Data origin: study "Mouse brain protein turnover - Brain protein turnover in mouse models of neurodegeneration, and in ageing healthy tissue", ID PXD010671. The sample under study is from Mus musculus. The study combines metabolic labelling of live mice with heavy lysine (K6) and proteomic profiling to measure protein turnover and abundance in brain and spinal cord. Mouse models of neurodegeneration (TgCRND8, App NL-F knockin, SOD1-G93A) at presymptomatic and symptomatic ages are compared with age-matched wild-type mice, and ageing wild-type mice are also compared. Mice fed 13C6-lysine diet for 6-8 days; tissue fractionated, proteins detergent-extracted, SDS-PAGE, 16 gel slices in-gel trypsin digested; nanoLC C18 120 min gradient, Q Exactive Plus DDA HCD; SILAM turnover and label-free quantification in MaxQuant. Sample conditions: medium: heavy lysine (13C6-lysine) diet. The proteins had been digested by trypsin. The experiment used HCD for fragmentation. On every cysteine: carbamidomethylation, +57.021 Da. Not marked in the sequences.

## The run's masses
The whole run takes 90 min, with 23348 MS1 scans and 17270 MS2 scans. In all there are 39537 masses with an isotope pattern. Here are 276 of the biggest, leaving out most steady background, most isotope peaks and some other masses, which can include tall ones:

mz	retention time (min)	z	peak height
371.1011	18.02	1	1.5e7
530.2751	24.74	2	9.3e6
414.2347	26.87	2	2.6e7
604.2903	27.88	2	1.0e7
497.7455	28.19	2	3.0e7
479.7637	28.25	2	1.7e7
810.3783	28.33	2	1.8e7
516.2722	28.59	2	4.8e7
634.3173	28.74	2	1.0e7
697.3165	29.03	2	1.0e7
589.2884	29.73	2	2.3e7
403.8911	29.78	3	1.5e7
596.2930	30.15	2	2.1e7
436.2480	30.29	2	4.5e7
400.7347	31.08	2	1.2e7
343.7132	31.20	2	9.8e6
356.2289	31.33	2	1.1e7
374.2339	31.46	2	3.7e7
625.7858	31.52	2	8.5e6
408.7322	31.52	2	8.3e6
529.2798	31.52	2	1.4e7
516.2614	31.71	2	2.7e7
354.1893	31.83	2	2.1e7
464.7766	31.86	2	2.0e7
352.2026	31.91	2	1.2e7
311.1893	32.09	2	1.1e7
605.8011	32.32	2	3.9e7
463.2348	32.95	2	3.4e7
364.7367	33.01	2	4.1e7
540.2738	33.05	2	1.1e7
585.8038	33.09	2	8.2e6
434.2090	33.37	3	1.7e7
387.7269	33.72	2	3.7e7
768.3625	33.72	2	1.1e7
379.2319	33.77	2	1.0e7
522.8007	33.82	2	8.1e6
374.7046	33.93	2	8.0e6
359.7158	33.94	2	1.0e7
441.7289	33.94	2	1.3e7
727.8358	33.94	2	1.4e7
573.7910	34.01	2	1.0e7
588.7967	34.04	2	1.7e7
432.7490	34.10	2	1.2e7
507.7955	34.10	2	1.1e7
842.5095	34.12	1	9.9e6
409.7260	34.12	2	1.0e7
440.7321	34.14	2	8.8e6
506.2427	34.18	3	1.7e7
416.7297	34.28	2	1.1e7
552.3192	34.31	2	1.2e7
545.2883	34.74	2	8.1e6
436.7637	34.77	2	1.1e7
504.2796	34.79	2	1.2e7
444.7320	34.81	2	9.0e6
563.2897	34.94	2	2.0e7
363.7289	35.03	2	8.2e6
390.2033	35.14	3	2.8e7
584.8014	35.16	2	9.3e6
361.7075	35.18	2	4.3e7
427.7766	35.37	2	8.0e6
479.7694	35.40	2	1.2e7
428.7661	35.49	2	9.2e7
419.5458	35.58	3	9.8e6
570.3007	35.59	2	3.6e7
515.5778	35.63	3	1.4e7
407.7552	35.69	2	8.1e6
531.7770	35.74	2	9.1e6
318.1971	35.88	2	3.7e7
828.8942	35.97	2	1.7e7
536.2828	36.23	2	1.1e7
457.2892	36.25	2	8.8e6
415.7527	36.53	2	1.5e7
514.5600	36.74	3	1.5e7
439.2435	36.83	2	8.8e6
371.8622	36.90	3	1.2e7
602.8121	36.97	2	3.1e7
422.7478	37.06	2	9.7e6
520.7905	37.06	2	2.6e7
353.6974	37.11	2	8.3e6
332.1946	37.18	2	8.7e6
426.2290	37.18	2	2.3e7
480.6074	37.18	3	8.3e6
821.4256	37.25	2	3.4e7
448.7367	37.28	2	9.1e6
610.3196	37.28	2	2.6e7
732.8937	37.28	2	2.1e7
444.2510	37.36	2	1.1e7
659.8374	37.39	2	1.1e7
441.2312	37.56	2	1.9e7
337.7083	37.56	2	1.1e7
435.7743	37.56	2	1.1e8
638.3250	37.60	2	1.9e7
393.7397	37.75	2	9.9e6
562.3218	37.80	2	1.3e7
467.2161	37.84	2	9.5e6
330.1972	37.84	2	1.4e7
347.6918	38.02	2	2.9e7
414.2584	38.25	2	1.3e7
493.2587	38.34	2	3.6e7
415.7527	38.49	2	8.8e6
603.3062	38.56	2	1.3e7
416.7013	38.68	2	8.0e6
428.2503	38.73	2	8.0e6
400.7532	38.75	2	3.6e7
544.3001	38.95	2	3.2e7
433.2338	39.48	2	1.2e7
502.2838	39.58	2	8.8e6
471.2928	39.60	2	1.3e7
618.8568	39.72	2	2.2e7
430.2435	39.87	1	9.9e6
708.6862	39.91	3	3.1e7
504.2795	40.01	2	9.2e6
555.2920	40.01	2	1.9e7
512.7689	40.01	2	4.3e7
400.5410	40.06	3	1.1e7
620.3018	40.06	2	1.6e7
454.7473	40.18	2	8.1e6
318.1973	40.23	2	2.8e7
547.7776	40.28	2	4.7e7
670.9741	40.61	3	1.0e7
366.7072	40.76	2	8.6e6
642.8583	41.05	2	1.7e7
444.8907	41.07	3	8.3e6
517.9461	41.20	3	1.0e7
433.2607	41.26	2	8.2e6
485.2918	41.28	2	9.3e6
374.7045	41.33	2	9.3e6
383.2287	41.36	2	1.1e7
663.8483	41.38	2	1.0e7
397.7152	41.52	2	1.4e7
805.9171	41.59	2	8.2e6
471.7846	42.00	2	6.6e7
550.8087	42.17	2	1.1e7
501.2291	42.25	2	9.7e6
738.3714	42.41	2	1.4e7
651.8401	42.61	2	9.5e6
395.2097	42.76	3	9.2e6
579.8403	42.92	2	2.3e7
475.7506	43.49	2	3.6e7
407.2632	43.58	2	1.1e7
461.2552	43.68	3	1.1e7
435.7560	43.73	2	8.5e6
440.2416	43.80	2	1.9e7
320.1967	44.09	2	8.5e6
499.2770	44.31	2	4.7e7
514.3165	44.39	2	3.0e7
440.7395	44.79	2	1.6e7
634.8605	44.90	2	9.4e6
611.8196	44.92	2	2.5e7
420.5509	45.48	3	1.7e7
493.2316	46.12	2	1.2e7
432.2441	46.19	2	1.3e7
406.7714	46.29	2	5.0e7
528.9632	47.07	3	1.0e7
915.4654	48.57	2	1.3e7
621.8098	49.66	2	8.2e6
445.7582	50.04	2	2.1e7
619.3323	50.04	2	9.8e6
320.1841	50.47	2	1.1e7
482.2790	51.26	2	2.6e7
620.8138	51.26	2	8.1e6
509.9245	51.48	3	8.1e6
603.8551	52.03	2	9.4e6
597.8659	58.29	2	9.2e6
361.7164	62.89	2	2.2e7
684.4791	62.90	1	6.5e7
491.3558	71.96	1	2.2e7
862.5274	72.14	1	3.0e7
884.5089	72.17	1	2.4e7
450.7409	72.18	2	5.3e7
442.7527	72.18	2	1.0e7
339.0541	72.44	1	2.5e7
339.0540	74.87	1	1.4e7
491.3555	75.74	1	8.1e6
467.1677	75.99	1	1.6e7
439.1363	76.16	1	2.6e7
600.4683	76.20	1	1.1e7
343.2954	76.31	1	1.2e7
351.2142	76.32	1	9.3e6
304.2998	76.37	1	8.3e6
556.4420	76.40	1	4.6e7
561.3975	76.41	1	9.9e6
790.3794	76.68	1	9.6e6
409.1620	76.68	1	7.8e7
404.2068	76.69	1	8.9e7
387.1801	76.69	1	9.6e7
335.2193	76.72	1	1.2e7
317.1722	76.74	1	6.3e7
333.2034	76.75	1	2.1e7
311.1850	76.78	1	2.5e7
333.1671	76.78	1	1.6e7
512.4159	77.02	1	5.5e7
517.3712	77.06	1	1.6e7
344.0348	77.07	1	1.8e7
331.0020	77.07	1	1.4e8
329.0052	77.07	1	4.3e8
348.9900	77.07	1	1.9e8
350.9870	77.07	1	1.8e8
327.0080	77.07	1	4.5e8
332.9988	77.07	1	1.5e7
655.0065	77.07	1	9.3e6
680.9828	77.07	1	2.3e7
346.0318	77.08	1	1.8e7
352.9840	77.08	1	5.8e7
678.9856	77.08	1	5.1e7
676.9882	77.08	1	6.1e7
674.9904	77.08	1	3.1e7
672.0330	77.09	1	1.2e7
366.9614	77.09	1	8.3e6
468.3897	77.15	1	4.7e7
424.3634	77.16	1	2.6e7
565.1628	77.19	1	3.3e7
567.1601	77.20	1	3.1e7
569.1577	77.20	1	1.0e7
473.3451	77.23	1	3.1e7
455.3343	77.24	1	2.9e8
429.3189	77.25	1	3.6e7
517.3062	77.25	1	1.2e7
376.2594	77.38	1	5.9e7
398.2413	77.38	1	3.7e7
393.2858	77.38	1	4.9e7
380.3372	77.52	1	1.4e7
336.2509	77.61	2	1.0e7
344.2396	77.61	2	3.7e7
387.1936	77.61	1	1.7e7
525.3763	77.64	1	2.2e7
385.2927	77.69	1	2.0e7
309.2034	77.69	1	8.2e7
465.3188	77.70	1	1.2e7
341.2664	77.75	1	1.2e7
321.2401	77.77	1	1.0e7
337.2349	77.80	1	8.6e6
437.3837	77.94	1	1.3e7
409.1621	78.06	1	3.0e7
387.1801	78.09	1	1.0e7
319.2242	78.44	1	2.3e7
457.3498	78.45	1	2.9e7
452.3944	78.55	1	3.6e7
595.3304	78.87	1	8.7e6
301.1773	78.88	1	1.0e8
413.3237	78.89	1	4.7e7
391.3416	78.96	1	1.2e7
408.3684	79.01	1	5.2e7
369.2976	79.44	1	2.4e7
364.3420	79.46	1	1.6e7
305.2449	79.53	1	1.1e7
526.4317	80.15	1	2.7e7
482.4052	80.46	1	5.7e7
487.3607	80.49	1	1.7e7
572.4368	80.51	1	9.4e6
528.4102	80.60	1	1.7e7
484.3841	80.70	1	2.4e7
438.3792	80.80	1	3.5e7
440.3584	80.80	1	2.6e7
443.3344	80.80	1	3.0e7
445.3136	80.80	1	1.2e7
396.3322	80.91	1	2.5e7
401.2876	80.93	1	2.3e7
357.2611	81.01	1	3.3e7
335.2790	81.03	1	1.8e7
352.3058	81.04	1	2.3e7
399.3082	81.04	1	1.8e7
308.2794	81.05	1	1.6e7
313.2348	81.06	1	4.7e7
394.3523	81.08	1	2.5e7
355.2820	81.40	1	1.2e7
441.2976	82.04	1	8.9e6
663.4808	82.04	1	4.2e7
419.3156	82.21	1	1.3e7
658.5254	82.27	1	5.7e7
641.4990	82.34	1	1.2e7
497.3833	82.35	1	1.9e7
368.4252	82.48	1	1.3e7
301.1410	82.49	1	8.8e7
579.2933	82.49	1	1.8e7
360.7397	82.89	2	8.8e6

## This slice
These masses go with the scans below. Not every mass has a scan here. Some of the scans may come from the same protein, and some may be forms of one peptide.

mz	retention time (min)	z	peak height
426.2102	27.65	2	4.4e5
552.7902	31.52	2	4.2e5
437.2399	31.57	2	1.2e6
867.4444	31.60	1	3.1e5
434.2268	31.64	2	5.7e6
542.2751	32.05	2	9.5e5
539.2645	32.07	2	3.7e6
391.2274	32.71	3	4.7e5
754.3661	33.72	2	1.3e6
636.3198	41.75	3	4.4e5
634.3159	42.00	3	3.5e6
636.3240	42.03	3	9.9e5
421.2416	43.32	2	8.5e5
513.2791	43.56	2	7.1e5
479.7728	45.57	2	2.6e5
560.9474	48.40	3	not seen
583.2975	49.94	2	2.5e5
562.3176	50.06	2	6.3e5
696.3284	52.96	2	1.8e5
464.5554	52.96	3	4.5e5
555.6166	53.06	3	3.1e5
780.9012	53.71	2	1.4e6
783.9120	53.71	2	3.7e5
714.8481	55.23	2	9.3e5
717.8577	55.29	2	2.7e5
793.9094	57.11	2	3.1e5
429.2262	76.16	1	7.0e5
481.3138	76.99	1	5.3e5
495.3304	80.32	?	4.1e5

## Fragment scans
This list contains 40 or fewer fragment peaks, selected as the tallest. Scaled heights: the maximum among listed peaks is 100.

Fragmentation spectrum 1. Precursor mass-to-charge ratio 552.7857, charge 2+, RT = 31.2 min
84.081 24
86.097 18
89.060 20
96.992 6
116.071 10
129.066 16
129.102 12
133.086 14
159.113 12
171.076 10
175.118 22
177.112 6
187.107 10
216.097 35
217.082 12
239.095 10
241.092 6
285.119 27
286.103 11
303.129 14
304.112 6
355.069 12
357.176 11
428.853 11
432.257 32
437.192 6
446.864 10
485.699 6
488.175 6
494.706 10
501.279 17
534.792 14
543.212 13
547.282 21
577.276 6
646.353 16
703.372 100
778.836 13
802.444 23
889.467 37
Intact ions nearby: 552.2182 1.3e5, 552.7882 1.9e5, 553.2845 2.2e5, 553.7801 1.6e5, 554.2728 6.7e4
Fragment assignments:
175.118,y1 +R
432.257,y4 +GIS
547.282,y5 +D
646.353,y6 +V
703.372,y7 +G
802.444,y8 +V
889.467,y9 +S
216.097,b2 +TN
303.129,b3 +S
285.119,b3-H2O
286.103,b3-NH3
159.113,internal SV-CO
187.107,internal SV
86.097,L/I immonium
ID: TNSVGVDGISR
Estimated probability: 0.99
Source protein: ArfGAP with SH3 domain, ankyrin repeat and PH domain 2 (Asap2, E9PX52)

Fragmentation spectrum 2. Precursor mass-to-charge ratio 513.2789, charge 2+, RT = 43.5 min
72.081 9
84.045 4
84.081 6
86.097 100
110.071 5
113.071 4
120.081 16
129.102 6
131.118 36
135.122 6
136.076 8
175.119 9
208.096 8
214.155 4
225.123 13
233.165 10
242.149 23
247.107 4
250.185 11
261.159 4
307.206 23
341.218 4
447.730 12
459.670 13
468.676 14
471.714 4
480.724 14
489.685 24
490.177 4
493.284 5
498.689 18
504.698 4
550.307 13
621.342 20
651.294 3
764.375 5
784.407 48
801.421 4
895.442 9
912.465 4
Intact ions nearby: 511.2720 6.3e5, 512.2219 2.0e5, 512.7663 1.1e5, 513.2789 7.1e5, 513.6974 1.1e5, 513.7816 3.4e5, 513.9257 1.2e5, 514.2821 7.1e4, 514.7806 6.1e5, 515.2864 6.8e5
Fragment assignments:
250.185,y2 +PK(+6.02)
307.206,y3 +G
493.284,y4 +W
550.307,y5 +G
621.342,y6 +A
784.407,y7 +Y
912.465,y8 +Q
242.149,b2 +LQ
135.122,y1-H2O
895.442,y8-NH3
225.123,b2-NH3
214.155,a2
84.045,Q-NH3 immonium
86.097,L/I immonium
136.076,Y immonium
ID: LQYAGWGPK(+6.02)
Estimated probability: 0.99
Source protein: A-type potassium channel modulatory protein DPP6 (Dpp6, Q9Z218)

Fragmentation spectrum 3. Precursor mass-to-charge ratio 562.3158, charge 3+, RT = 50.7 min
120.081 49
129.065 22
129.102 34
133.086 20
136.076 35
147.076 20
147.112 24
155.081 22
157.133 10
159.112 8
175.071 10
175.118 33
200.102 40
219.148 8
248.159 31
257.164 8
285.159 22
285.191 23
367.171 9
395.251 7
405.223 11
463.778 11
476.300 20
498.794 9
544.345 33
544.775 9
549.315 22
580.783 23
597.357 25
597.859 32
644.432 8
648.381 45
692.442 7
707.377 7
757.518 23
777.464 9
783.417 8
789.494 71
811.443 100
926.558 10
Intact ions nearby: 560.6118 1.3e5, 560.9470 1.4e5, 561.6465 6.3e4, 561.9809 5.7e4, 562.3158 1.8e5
Fragment assignments:
175.118,y1 +R
692.442,y6
789.494,y7 +P
395.251,y7++
926.558,y8 +H
463.778,y8++
597.357,y11++ +PAV
175.071,b2 +SS
544.775,b11++
147.076,a2
405.223,internal PAVH
597.859,y11++ M+1
ID: SSSDLPAVHPPLPPLR with an M+2 precursor
Estimated probability: 0.90
Source protein: ArfGAP with SH3 domain, ankyrin repeat and PH domain 2 (Asap2, E9PX52)

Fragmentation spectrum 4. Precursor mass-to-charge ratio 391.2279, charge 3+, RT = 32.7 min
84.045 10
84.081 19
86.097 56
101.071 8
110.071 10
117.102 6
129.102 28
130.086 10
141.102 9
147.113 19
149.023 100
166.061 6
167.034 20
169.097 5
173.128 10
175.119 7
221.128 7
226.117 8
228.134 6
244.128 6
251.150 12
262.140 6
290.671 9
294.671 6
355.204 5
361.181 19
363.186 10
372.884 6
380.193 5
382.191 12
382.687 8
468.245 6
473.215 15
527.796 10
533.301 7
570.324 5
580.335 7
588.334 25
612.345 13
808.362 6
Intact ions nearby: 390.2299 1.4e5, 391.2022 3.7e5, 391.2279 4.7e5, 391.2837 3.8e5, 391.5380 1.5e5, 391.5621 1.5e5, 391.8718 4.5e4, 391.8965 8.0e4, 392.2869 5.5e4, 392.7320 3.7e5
Fragment assignments:
147.113,y1 +K
588.334,y6
294.671,y6++
228.134,b2 +VQ
129.102,y1-H2O
130.086,y1-NH3
570.324,y6-H2O
527.796,y10-H2O++
226.117,internal ATA-H2O
244.128,internal ATA
84.045,Q-NH3 immonium
84.081,K-NH3 immonium
86.097,L/I immonium
101.071,Q immonium
ID: VQDKLPTATAK
Estimated probability: 0.90
Source protein: A-type potassium channel modulatory protein DPP6 (Dpp6, Q9Z218)

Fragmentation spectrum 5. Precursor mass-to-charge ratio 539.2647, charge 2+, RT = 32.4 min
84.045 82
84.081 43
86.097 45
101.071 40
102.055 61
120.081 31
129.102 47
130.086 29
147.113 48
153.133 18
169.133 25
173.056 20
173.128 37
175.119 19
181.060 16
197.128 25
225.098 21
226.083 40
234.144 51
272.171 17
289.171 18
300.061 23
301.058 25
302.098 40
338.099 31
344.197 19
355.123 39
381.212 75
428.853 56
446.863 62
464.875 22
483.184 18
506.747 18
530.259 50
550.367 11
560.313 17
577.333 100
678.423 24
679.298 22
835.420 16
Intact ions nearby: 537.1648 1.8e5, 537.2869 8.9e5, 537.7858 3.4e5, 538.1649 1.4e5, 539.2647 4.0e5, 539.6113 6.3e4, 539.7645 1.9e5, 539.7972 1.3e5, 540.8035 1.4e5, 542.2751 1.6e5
Fragment assignments:
147.113,y1 +K
234.144,y2 +S
381.212,y3 +F
577.333,y5 +PV
289.171,y5++
835.420,y7 +EE
129.102,y1-H2O
130.086,y1-NH3
225.098,b2-H2O
226.083,b2-NH3
355.123,b3-NH3
483.184,b4-H2O
679.298,b6-H2O
101.071,a1
530.259,p-H2O++
169.133,internal PV-CO
197.128,internal PV
344.197,internal PVF
84.045,E-H2O immonium
84.081,K-NH3 immonium
102.055,E immonium
120.081,F immonium
ID: QNEEPVFSK
Estimated probability: 0.99
Source protein: A-type potassium channel modulatory protein DPP6 (Dpp6, Q9Z218)

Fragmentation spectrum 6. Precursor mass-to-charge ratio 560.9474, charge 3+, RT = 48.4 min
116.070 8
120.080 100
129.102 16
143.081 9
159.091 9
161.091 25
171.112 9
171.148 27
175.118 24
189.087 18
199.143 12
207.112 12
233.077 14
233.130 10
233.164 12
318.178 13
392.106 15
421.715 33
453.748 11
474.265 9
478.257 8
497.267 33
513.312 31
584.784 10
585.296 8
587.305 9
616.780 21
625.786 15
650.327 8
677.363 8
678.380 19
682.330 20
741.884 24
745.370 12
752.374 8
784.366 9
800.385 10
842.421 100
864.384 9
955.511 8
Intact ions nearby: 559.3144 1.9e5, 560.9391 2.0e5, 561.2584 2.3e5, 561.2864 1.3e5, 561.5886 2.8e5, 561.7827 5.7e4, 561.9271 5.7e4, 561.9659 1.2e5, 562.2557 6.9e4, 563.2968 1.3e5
Fragment assignments:
175.118,y1 +R
474.265,y4 +EAV
864.384,y7 +DQM(+15.99)
625.786,y10++ +EEK
682.330,y11++ +L
784.366,y13++ +GF
171.112,b2 +LG
318.178,b3 +F
800.385,y7-CH4SO
616.780,y10-H2O++
650.327,y11-CH4SO++
752.374,y13-CH4SO++
120.080,F immonium
ID: LGFLEEKDQM(+15.99)EAVR
Estimated probability: 0.99
Source protein: A-type potassium channel modulatory protein DPP6 (Dpp6, Q9Z218)

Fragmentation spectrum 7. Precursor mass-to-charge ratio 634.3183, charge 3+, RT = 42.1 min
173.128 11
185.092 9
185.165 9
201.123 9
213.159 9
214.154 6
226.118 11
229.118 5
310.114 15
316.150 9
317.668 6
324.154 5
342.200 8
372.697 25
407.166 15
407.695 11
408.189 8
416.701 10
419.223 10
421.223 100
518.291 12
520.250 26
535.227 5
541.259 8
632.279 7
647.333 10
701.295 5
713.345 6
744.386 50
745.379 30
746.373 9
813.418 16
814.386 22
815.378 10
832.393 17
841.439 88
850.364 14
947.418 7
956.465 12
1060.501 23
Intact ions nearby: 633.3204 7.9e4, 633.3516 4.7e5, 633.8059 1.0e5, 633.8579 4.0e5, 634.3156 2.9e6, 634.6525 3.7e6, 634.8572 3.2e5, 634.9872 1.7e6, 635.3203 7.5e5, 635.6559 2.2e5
Fragment assignments:
419.223,y4
518.291,y5 +V
647.333,y6 +E
744.386,y7 +P
372.697,y7++
841.439,y8 +P
421.223,y8++
956.465,y9 +D
520.250,b5
832.393,b8 +PQS
416.701,b8++
1060.501,b10 +LD
201.123,y2-NH3
814.386,b8-H2O
407.695,b8-H2O++
408.189,b8-NH3++
226.118,internal PQ
229.118,internal LD
310.114,internal HGD
316.150,internal SLD
324.154,internal PPE
407.166,internal PHGD
541.259,internal PQSLD
632.279,internal PHGDPQ
ID: IPHGDPQSLDPPEVSNAK
Estimated probability: 0.90
Source protein: A-type potassium channel modulatory protein DPP6 (Dpp6, Q9Z218)

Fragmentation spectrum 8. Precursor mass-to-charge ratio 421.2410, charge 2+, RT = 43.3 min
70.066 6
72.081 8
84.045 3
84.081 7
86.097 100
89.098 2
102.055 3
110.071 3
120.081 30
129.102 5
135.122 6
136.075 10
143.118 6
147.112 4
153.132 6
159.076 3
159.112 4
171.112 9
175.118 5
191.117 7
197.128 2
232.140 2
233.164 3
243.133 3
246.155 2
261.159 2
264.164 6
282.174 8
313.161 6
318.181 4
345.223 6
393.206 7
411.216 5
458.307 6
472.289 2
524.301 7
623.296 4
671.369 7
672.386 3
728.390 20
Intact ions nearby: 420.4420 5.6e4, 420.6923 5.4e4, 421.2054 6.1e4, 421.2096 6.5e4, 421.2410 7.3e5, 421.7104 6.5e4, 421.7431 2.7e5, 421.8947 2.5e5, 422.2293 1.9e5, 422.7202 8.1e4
Fragment assignments:
153.132,y1 +K(+6.02)
282.174,y2 +E
411.216,y3 +E
524.301,y4 +L
671.369,y5 +F
728.390,y6 +G
171.112,b2 +LG
318.181,b3 +F
135.122,y1-H2O
264.164,y2-H2O
393.206,y3-H2O
143.118,a2
233.164,internal FL-CO
243.133,internal LE
261.159,internal FL
84.045,E-H2O immonium
86.097,L/I immonium
102.055,E immonium
120.081,F immonium
ID: LGFLEEK(+6.02)
Estimated probability: 0.99
Source protein: A-type potassium channel modulatory protein DPP6 (Dpp6, Q9Z218)

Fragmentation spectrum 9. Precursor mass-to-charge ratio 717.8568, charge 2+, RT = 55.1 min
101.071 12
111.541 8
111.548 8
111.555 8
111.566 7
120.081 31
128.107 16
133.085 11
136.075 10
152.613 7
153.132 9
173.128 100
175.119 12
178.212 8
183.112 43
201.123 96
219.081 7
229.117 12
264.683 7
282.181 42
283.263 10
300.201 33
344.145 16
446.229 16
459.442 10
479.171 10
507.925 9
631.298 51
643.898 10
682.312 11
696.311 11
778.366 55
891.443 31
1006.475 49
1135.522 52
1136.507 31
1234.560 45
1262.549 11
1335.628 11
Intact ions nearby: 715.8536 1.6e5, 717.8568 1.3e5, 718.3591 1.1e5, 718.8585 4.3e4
Fragment assignments:
153.132,y1 +K(+6.02)
300.201,y2 +F
631.298,y5 +SED
778.366,y6 +F
446.229,y7++ +L
1006.475,y8 +D
1335.628,y11 +TVE
201.123,b2 +VT
891.443,b8
1135.522,b10 +ED
183.112,b2-H2O
282.181,b3-H2O
173.128,a2
229.117,internal VE
344.145,internal VED
120.081,F immonium
ID: VTVEDLFSEDFK(+6.02)
Estimated probability: 0.99
Source protein: A-type potassium channel modulatory protein DPP6 (Dpp6, Q9Z218)

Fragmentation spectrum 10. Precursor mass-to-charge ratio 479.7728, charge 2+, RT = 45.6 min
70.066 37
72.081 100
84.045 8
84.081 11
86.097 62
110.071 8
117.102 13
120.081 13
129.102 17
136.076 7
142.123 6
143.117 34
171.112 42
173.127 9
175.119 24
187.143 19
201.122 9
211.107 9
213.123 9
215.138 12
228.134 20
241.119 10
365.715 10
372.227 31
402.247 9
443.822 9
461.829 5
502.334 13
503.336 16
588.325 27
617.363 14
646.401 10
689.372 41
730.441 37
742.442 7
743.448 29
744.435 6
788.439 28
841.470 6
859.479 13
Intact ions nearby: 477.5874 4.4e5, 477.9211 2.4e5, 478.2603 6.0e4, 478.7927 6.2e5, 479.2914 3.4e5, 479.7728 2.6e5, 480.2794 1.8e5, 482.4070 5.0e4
Fragment assignments:
175.119,y1 +R
402.247,y3 +LN
588.325,y4 +W
689.372,y5 +T
788.439,y6 +V
859.479,y7 +A
171.112,b2 +VA
841.470,y7-H2O
143.117,a2
173.127,internal VT-CO
201.122,internal VT
228.134,internal LN
72.081,V immonium
86.097,L/I immonium
ID: VAVTWLNR
Estimated probability: 0.90
Source protein: A-type potassium channel modulatory protein DPP6 (Dpp6, Q9Z218)

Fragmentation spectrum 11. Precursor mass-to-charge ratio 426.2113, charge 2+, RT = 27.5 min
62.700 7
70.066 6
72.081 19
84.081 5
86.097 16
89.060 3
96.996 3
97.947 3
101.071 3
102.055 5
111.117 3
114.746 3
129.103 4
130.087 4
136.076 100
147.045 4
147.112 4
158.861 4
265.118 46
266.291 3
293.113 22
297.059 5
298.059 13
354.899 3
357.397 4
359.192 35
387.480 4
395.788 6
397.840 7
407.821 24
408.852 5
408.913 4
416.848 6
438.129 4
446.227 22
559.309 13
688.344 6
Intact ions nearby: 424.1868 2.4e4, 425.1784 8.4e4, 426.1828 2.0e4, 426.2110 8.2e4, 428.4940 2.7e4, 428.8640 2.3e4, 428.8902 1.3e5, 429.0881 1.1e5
Fragment assignments:
147.112,y1 +K
359.192,y3 +PD
446.227,y4 +S
559.309,y5 +I
688.344,y6 +E
293.113,b2 +YE
129.103,y1-H2O
130.087,y1-NH3
265.118,a2
70.066,P immonium
84.081,K-NH3 immonium
86.097,L/I immonium
102.055,E immonium
136.076,Y immonium
ID: YEISPDK
Estimated probability: 0.99
Source protein: A-type potassium channel modulatory protein DPP6 (Dpp6, Q9Z218)

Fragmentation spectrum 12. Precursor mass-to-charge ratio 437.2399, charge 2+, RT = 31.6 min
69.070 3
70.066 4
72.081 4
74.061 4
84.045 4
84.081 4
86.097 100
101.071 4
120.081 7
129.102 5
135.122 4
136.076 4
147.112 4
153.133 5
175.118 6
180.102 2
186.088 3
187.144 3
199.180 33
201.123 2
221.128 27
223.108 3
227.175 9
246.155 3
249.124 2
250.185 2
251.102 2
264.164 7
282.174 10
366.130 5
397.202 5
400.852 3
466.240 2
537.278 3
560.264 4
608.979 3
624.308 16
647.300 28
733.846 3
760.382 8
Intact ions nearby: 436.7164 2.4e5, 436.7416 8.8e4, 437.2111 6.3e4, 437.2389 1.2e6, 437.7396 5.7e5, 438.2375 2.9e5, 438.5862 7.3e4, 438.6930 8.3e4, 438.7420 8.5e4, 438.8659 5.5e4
Fragment assignments:
153.133,y1 +K(+6.02)
282.174,y2 +E
397.202,y3 +D
560.264,y4 +Y
647.300,y5 +S
760.382,y6 +L
227.175,b2 +IL
135.122,y1-H2O
264.164,y2-H2O
199.180,a2
201.123,internal LS
223.108,internal SY-CO
251.102,internal SY
366.130,internal SYD
84.045,E-H2O immonium
86.097,L/I immonium
136.076,Y immonium
ID: ILSYDEK(+6.02)
Estimated probability: 0.99
Source protein: A-type potassium channel modulatory protein DPP6 (Dpp6, Q9Z218)

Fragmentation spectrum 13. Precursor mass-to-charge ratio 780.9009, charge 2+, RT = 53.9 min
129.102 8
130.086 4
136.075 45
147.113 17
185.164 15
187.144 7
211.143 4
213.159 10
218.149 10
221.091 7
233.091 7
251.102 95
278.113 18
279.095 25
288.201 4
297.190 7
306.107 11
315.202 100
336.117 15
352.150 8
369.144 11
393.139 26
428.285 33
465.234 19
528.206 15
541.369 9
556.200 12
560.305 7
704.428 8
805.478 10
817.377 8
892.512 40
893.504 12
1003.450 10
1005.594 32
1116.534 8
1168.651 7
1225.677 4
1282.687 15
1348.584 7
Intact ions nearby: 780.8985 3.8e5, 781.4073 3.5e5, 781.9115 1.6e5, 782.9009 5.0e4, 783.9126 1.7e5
Fragment assignments:
147.113,y1 +K
218.149,y2 +A
315.202,y3 +P
428.285,y4 +L
541.369,y5 +I
704.428,y6 +Y
805.478,y7 +T
892.512,y8 +S
1005.594,y9 +L
1168.651,y10 +Y
1225.677,y11 +G
1282.687,y12 +G
279.095,b2 +DY
336.117,b3 +G
393.139,b4 +G
556.200,b5 +Y
129.102,y1-H2O
130.086,y1-NH3
297.190,y3-H2O
251.102,a2
528.206,a5
211.143,internal LP
221.091,internal YG
278.113,internal YGG
352.150,internal STY
465.234,internal YLST
136.075,Y immonium
ID: DYGGYLSTYILPAK
Estimated probability: 0.99
Source protein: A-type potassium channel modulatory protein DPP6 (Dpp6, Q9Z218)

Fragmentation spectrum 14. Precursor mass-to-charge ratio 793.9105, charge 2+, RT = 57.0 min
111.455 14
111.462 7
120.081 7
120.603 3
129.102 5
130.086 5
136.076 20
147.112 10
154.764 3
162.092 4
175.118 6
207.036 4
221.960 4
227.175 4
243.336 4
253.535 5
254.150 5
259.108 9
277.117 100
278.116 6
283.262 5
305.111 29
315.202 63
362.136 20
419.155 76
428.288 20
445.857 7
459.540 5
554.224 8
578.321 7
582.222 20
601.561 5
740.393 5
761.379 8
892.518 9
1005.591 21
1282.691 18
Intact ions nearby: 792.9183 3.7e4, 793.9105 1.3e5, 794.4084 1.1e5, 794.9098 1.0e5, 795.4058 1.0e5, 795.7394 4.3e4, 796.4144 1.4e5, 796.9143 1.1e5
Compared with scan 13, this peptide measures about 26.02 Da heavier. The peaks in common include scan 13's y1, y3, y4, y8, y9 and y12. Moved by the same mass: scan 13's b2 to 305.111, b3 to 362.136, b4 to 419.155, b5 to 582.222.
Fragment assignments:
147.112,y1 +K
315.202,y3 +PA
428.288,y4 +L
892.518,y8
1005.591,y9 +L
1282.691,y12 +GGY
305.111,b2 +(+26.02)-DY
362.136,b3 +G
419.155,b4 +G
582.222,b5 +Y
129.102,y1-H2O
130.086,y1-NH3
277.117,a2
554.224,a5
227.175,internal IL
136.076,Y immonium
ID: (+26.02)-DYGGYLSTYILPAK
Estimated probability: 0.90
Source protein: A-type potassium channel modulatory protein DPP6 (Dpp6, Q9Z218)

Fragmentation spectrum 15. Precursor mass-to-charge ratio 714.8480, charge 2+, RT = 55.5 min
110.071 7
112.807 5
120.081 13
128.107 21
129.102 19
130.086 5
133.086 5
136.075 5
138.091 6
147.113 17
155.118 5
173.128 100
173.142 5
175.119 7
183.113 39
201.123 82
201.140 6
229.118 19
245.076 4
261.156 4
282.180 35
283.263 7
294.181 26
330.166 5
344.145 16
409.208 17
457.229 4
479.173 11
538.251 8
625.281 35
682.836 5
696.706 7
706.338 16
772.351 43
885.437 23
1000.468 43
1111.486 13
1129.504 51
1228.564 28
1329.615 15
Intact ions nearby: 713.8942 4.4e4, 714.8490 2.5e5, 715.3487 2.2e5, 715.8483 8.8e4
Relative to scan 9, the neutral mass is about 6.02 Da lighter. Recurring here: scan 9's b2. Shifted by that mass: that scan's y1 to 147.113, y2 to 294.181, y5 to 625.281, y6 to 772.351, y8 to 1000.468.
Fragment assignments:
147.113,y1 +K
294.181,y2 +F
409.208,y3 +D
538.251,y4 +E
625.281,y5 +S
772.351,y6 +F
885.437,y7 +L
1000.468,y8 +D
1129.504,y9 +E
1228.564,y10 +V
1329.615,y11 +T
201.123,b2 +VT
129.102,y1-H2O
130.086,y1-NH3
1111.486,y9-H2O
183.113,b2-H2O
282.180,b3-H2O
173.128,a2
706.338,p-NH3++
229.118,internal VE
245.076,internal ED
330.166,internal TVE
344.145,internal VED
457.229,internal VEDL
479.173,internal FSED
120.081,F immonium
ID: VTVEDLFSEDFK
Estimated probability: 0.99
Source protein: A-type potassium channel modulatory protein DPP6 (Dpp6, Q9Z218)

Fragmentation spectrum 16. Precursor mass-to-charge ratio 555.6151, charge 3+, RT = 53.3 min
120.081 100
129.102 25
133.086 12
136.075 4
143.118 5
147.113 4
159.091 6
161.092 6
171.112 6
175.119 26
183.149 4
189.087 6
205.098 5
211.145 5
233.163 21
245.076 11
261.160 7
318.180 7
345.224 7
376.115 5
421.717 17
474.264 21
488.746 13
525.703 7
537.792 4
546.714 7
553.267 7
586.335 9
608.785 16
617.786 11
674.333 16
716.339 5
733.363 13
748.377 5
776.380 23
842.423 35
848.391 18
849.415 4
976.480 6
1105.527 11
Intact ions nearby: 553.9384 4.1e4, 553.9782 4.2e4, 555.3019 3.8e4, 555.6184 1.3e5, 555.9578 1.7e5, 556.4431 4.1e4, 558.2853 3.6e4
Compared with scan 6, the neutral mass is about 16.00 Da lighter. The peaks in common include scan 6's b2, b3, y1 and y4. Shifted by that mass, divided by the ion's charge: that scan's y7 to 848.391, y10++ to 617.786, y11++ to 674.333, y13++ to 776.380.
Fragment assignments:
175.119,y1 +R
345.224,y3 +AV
474.264,y4 +E
733.363,y6 +QM
848.391,y7 +D
976.480,y8 +K
488.746,y8++
1105.527,y9 +E
553.267,y9++
617.786,y10++ +E
674.333,y11++ +L
776.380,y13++ +GF
171.112,b2 +LG
318.180,b3 +F
716.339,y6-NH3
608.785,y10-H2O++
143.118,a2
205.098,internal GF
233.163,internal FL-CO
261.160,internal FL
120.081,F immonium
ID: LGFLEEKDQMEAVR
Estimated probability: 0.99
Source protein: A-type potassium channel modulatory protein DPP6 (Dpp6, Q9Z218)

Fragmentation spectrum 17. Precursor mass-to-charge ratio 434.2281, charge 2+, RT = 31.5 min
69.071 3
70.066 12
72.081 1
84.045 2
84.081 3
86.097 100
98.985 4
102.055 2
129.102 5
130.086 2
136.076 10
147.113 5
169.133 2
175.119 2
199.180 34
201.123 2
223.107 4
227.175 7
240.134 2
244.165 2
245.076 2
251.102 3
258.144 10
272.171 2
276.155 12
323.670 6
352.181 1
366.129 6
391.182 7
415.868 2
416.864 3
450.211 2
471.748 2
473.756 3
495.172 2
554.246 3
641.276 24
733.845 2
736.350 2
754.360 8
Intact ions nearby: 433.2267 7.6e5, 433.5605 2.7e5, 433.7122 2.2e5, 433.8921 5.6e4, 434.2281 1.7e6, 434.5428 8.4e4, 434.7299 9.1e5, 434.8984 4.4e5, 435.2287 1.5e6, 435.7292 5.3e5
Compared with scan 12, this peptide measures about 6.02 Da lighter. The peaks in common include that scan's b2. Moved by the same mass: that scan's y1 to 147.113, y2 to 276.155, y3 to 391.182, y4 to 554.246, y5 to 641.276.
Fragment assignments:
147.113,y1 +K
276.155,y2 +E
391.182,y3 +D
554.246,y4 +Y
641.276,y5 +S
754.360,y6 +L
227.175,b2 +IL
129.102,y1-H2O
130.086,y1-NH3
258.144,y2-H2O
736.350,y6-H2O
199.180,a2
201.123,internal LS
223.107,internal SY-CO
245.076,internal DE
251.102,internal SY
366.129,internal SYD
495.172,internal SYDE
84.045,E-H2O immonium
84.081,K-NH3 immonium
86.097,L/I immonium
102.055,E immonium
136.076,Y immonium
ID: ILSYDEK
Estimated probability: 0.99
Source protein: A-type potassium channel modulatory protein DPP6 (Dpp6, Q9Z218)

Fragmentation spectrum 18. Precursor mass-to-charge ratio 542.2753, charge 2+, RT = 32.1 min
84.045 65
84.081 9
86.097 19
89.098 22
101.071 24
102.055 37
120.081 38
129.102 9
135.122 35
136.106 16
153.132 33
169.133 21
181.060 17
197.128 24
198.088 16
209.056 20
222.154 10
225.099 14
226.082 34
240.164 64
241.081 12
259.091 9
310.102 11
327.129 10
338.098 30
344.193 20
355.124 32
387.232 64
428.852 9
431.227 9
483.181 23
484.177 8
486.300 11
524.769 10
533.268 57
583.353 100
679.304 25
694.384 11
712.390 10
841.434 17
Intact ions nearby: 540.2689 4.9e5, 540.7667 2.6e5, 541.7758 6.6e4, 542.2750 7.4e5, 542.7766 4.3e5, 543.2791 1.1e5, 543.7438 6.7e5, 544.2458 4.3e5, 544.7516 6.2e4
Compared with scan 5, this peptide measures about 6.02 Da heavier. Shifted by that mass: scan 5's y1 to 153.132, y2 to 240.164, y3 to 387.232, y5 to 583.353, y7 to 841.434.
Fragment assignments:
153.132,y1 +K(+6.02)
240.164,y2 +S
387.232,y3 +F
486.300,y4 +V
583.353,y5 +P
712.390,y6 +E
841.434,y7 +E
135.122,y1-H2O
136.106,y1-NH3
222.154,y2-H2O
694.384,y6-H2O
225.099,b2-H2O
226.082,b2-NH3
355.124,b3-NH3
483.181,b4-H2O
679.304,b6-H2O
101.071,a1
533.268,p-H2O++
169.133,internal PV-CO
197.128,internal PV
241.081,internal EE-H2O
259.091,internal EE
344.193,internal PVF
431.227,internal PVFS
84.045,E-H2O immonium
102.055,E immonium
120.081,F immonium
ID: QNEEPVFSK(+6.02)
Estimated probability: 0.99
Source protein: A-type potassium channel modulatory protein DPP6 (Dpp6, Q9Z218)

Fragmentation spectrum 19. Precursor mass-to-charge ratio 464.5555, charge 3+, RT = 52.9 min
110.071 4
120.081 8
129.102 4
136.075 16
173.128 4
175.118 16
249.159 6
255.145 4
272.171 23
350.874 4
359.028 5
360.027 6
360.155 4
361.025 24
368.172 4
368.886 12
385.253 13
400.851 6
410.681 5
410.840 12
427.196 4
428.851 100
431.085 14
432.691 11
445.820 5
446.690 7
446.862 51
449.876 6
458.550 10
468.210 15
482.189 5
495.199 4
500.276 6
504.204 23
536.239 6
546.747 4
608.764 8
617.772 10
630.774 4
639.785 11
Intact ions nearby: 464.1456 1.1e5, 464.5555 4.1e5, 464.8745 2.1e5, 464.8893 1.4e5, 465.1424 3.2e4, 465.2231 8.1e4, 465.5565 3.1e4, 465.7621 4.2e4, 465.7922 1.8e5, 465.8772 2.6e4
Fragment assignments:
175.118,y1 +R
272.171,y2 +P
385.253,y3 +L
500.276,y4 +D
639.785,y10++
255.145,y2-NH3
630.774,y10-H2O++
249.159,a2
458.550,p-H2O+++
120.081,F immonium
136.075,Y immonium
ID: IYFLSTEDLPR with a potassium ion in place of a proton (+37.956 Da) (unlocalised)
Estimated probability: 0.90
Source protein: A-type potassium channel modulatory protein DPP6 (Dpp6, Q9Z218)

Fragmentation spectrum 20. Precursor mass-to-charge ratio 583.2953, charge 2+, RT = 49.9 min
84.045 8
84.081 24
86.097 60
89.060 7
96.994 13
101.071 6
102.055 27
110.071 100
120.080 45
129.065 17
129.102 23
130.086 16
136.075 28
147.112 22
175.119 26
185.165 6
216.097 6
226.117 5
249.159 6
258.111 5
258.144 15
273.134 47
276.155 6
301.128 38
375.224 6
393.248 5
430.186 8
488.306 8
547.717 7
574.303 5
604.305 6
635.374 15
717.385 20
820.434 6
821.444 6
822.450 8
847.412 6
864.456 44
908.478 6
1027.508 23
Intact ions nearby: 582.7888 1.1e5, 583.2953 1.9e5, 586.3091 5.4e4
Fragment assignments:
147.112,y1 +K
276.155,y2 +E
375.224,y3 +V
488.306,y4 +L
635.374,y5 +F
821.444,y6 +W
908.478,y7 +S
129.065,b2 +AG
258.111,b3 +E
129.102,y1-H2O
130.086,y1-NH3
258.144,y2-H2O
101.071,a2
84.045,E-H2O immonium
84.081,K-NH3 immonium
86.097,L/I immonium
102.055,E immonium
120.080,F immonium
ID: AGESWFLVEK
Estimated probability: 0.99
Source protein: Ubiquitin carboxyl-terminal hydrolase 11 (Usp11, Q99K46)

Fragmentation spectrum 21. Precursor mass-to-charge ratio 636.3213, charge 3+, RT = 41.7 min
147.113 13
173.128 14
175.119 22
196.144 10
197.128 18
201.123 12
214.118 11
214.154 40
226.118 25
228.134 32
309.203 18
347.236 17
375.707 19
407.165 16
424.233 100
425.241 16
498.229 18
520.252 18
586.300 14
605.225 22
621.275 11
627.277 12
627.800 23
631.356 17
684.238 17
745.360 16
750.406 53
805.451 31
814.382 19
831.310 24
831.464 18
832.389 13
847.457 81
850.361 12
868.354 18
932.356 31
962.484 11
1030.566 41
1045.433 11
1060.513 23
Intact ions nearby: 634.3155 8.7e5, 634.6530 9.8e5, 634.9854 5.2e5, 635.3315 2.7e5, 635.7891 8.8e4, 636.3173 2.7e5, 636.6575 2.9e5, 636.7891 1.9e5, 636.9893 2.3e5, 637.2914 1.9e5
Against scan 7, the neutral mass is about 6.01 Da heavier. The peaks in common include that scan's b5, b8 and b10. Moved by the same mass, divided by the ion's charge: that scan's y4 to 425.241, y7 to 750.406, y7++ to 375.707, y8 to 847.457, y8++ to 424.233.
Fragment assignments:
425.241,y4
750.406,y7 +PEV
375.707,y7++
847.457,y8 +P
424.233,y8++
962.484,y9 +D
520.252,b5
745.360,b7 +PQ
832.389,b8 +S
1060.513,b10 +LD
627.800,b12++ +PP
814.382,b8-H2O
173.128,internal SL-CO
201.123,internal SL
226.118,internal PQ
407.165,internal PHGD
ID: IPHGDPQSLDPPEVSNAK(+6.02)
Estimated probability: 0.90
Source protein: A-type potassium channel modulatory protein DPP6 (Dpp6, Q9Z218)

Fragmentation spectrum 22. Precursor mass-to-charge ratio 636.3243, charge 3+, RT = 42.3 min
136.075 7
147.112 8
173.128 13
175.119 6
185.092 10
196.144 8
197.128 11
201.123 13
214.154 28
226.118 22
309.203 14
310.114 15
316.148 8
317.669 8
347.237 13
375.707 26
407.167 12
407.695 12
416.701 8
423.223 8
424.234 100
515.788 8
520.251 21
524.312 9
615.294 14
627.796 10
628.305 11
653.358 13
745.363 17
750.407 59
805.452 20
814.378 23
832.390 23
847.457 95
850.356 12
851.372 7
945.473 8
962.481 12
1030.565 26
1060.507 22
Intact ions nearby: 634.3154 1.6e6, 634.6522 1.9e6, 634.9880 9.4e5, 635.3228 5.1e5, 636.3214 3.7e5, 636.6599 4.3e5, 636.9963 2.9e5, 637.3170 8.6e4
The same precursor as scan 21. Shared peaks include that scan's b7, b8, b10, y7, y7++, y8, y8++ and y9.
Fragment assignments:
524.312,y5
653.358,y6 +E
750.407,y7 +P
375.707,y7++
847.457,y8 +P
424.234,y8++
962.481,y9 +D
520.251,b5
745.363,b7 +PQ
832.390,b8 +S
416.701,b8++
945.473,b9 +L
1060.507,b10 +D
814.378,b8-H2O
407.695,b8-H2O++
173.128,internal SL-CO
201.123,internal SL
226.118,internal PQ
310.114,internal HGD
316.148,internal SLD
407.167,internal PHGD
423.223,internal LDPP
ID: IPHGDPQSLDPPEVSNAK(+6.02)
Estimated probability: 0.90
Source protein: A-type potassium channel modulatory protein DPP6 (Dpp6, Q9Z218)

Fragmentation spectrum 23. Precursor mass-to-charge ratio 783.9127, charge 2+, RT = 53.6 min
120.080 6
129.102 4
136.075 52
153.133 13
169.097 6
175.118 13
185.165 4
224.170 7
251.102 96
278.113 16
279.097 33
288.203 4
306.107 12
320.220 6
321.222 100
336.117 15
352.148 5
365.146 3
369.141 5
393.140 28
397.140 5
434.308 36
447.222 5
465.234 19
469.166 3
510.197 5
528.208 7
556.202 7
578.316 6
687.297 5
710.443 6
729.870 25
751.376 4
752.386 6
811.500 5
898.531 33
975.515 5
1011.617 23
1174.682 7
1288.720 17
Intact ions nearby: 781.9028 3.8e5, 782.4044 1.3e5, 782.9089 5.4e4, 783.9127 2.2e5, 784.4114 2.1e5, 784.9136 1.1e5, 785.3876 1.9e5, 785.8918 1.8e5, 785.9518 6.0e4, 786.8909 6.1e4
Against scan 13, this peptide measures about 6.02 Da heavier. Recurring here: that scan's b2, b3, b4 and b5. Moved by the same mass: that scan's y1 to 153.133, y2 to 224.170, y3 to 321.222, y4 to 434.308, y7 to 811.500.
Fragment assignments:
153.133,y1 +K(+6.02)
224.170,y2 +A
321.222,y3 +P
434.308,y4 +L
811.500,y7 +TYI
898.531,y8 +S
1011.617,y9 +L
1174.682,y10 +Y
1288.720,y12 +GG
279.097,b2 +DY
336.117,b3 +G
393.140,b4 +G
556.202,b5 +Y
251.102,a2
365.146,a4
528.208,a5
169.097,internal PA
278.113,internal YGG
352.148,internal STY
465.234,internal YLST
136.075,Y immonium
ID: DYGGYLSTYILPAK(+6.02)
Estimated probability: 0.99
Source protein: A-type potassium channel modulatory protein DPP6 (Dpp6, Q9Z218)

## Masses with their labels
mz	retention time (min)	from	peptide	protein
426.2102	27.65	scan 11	YEISPDK	Dpp6
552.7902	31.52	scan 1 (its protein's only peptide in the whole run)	TNSVGVDGISR	Asap2 (rests on one peptide)
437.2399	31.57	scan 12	ILSYDEK(+6.02)	Dpp6
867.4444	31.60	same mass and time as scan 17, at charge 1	ILSYDEK	Dpp6
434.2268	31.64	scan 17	ILSYDEK	Dpp6
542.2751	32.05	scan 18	QNEEPVFSK(+6.02)	Dpp6
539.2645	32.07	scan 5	QNEEPVFSK	Dpp6
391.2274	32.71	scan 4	VQDKLPTATAK	Dpp6
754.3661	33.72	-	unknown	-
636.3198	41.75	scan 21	IPHGDPQSLDPPEVSNAK(+6.02)	Dpp6
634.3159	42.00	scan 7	IPHGDPQSLDPPEVSNAK	Dpp6
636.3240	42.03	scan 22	IPHGDPQSLDPPEVSNAK(+6.02)	Dpp6
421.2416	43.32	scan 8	LGFLEEK(+6.02)	Dpp6
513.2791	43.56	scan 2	LQYAGWGPK(+6.02)	Dpp6
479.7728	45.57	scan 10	VAVTWLNR	Dpp6
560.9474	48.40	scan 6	LGFLEEKDQM(+15.99)EAVR	Dpp6
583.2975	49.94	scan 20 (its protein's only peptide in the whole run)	AGESWFLVEK	Usp11 (rests on one peptide)
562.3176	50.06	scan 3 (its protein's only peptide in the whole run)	SSSDLPAVHPPLPPLR with an M+2 precursor	Asap2 (rests on one peptide)
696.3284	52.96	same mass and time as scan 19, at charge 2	IYFLSTEDLPR with a potassium ion in place of a proton (+37.956 Da); the site is not settled	Dpp6
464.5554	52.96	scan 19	IYFLSTEDLPR + a potassium ion in place of a proton (+37.956 Da) (site open)	Dpp6
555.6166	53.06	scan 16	LGFLEEKDQMEAVR	Dpp6
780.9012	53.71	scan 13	DYGGYLSTYILPAK	Dpp6
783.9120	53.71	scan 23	DYGGYLSTYILPAK(+6.02)	Dpp6
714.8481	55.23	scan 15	VTVEDLFSEDFK	Dpp6
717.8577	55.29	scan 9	VTVEDLFSEDFK(+6.02)	Dpp6
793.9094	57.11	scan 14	(+26.02)-DYGGYLSTYILPAK	Dpp6
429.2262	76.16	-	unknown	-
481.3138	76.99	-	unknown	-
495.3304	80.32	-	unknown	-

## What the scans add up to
- Scans 1 and 3: 2 peptides of ArfGAP with SH3 domain, ankyrin repeat and PH domain 2 (Asap2, E9PX52). These scans cover residues 807-817 and 820-835 of its 1000 residues.
- Scans 2, 4, 5, 6, 7, 8, 9, 10, 11, 12, 13, 14, 15, 16, 17, 18, 19, 21, 22 and 23: 12 peptides of A-type potassium channel modulatory protein DPP6 (Dpp6, Q9Z218). These scans cover residues 70-81, 131-137, 163-189, 333-340, 372-380, 429-435, 439-449, 619-632, 651-664 and 788-798 of its 804 residues.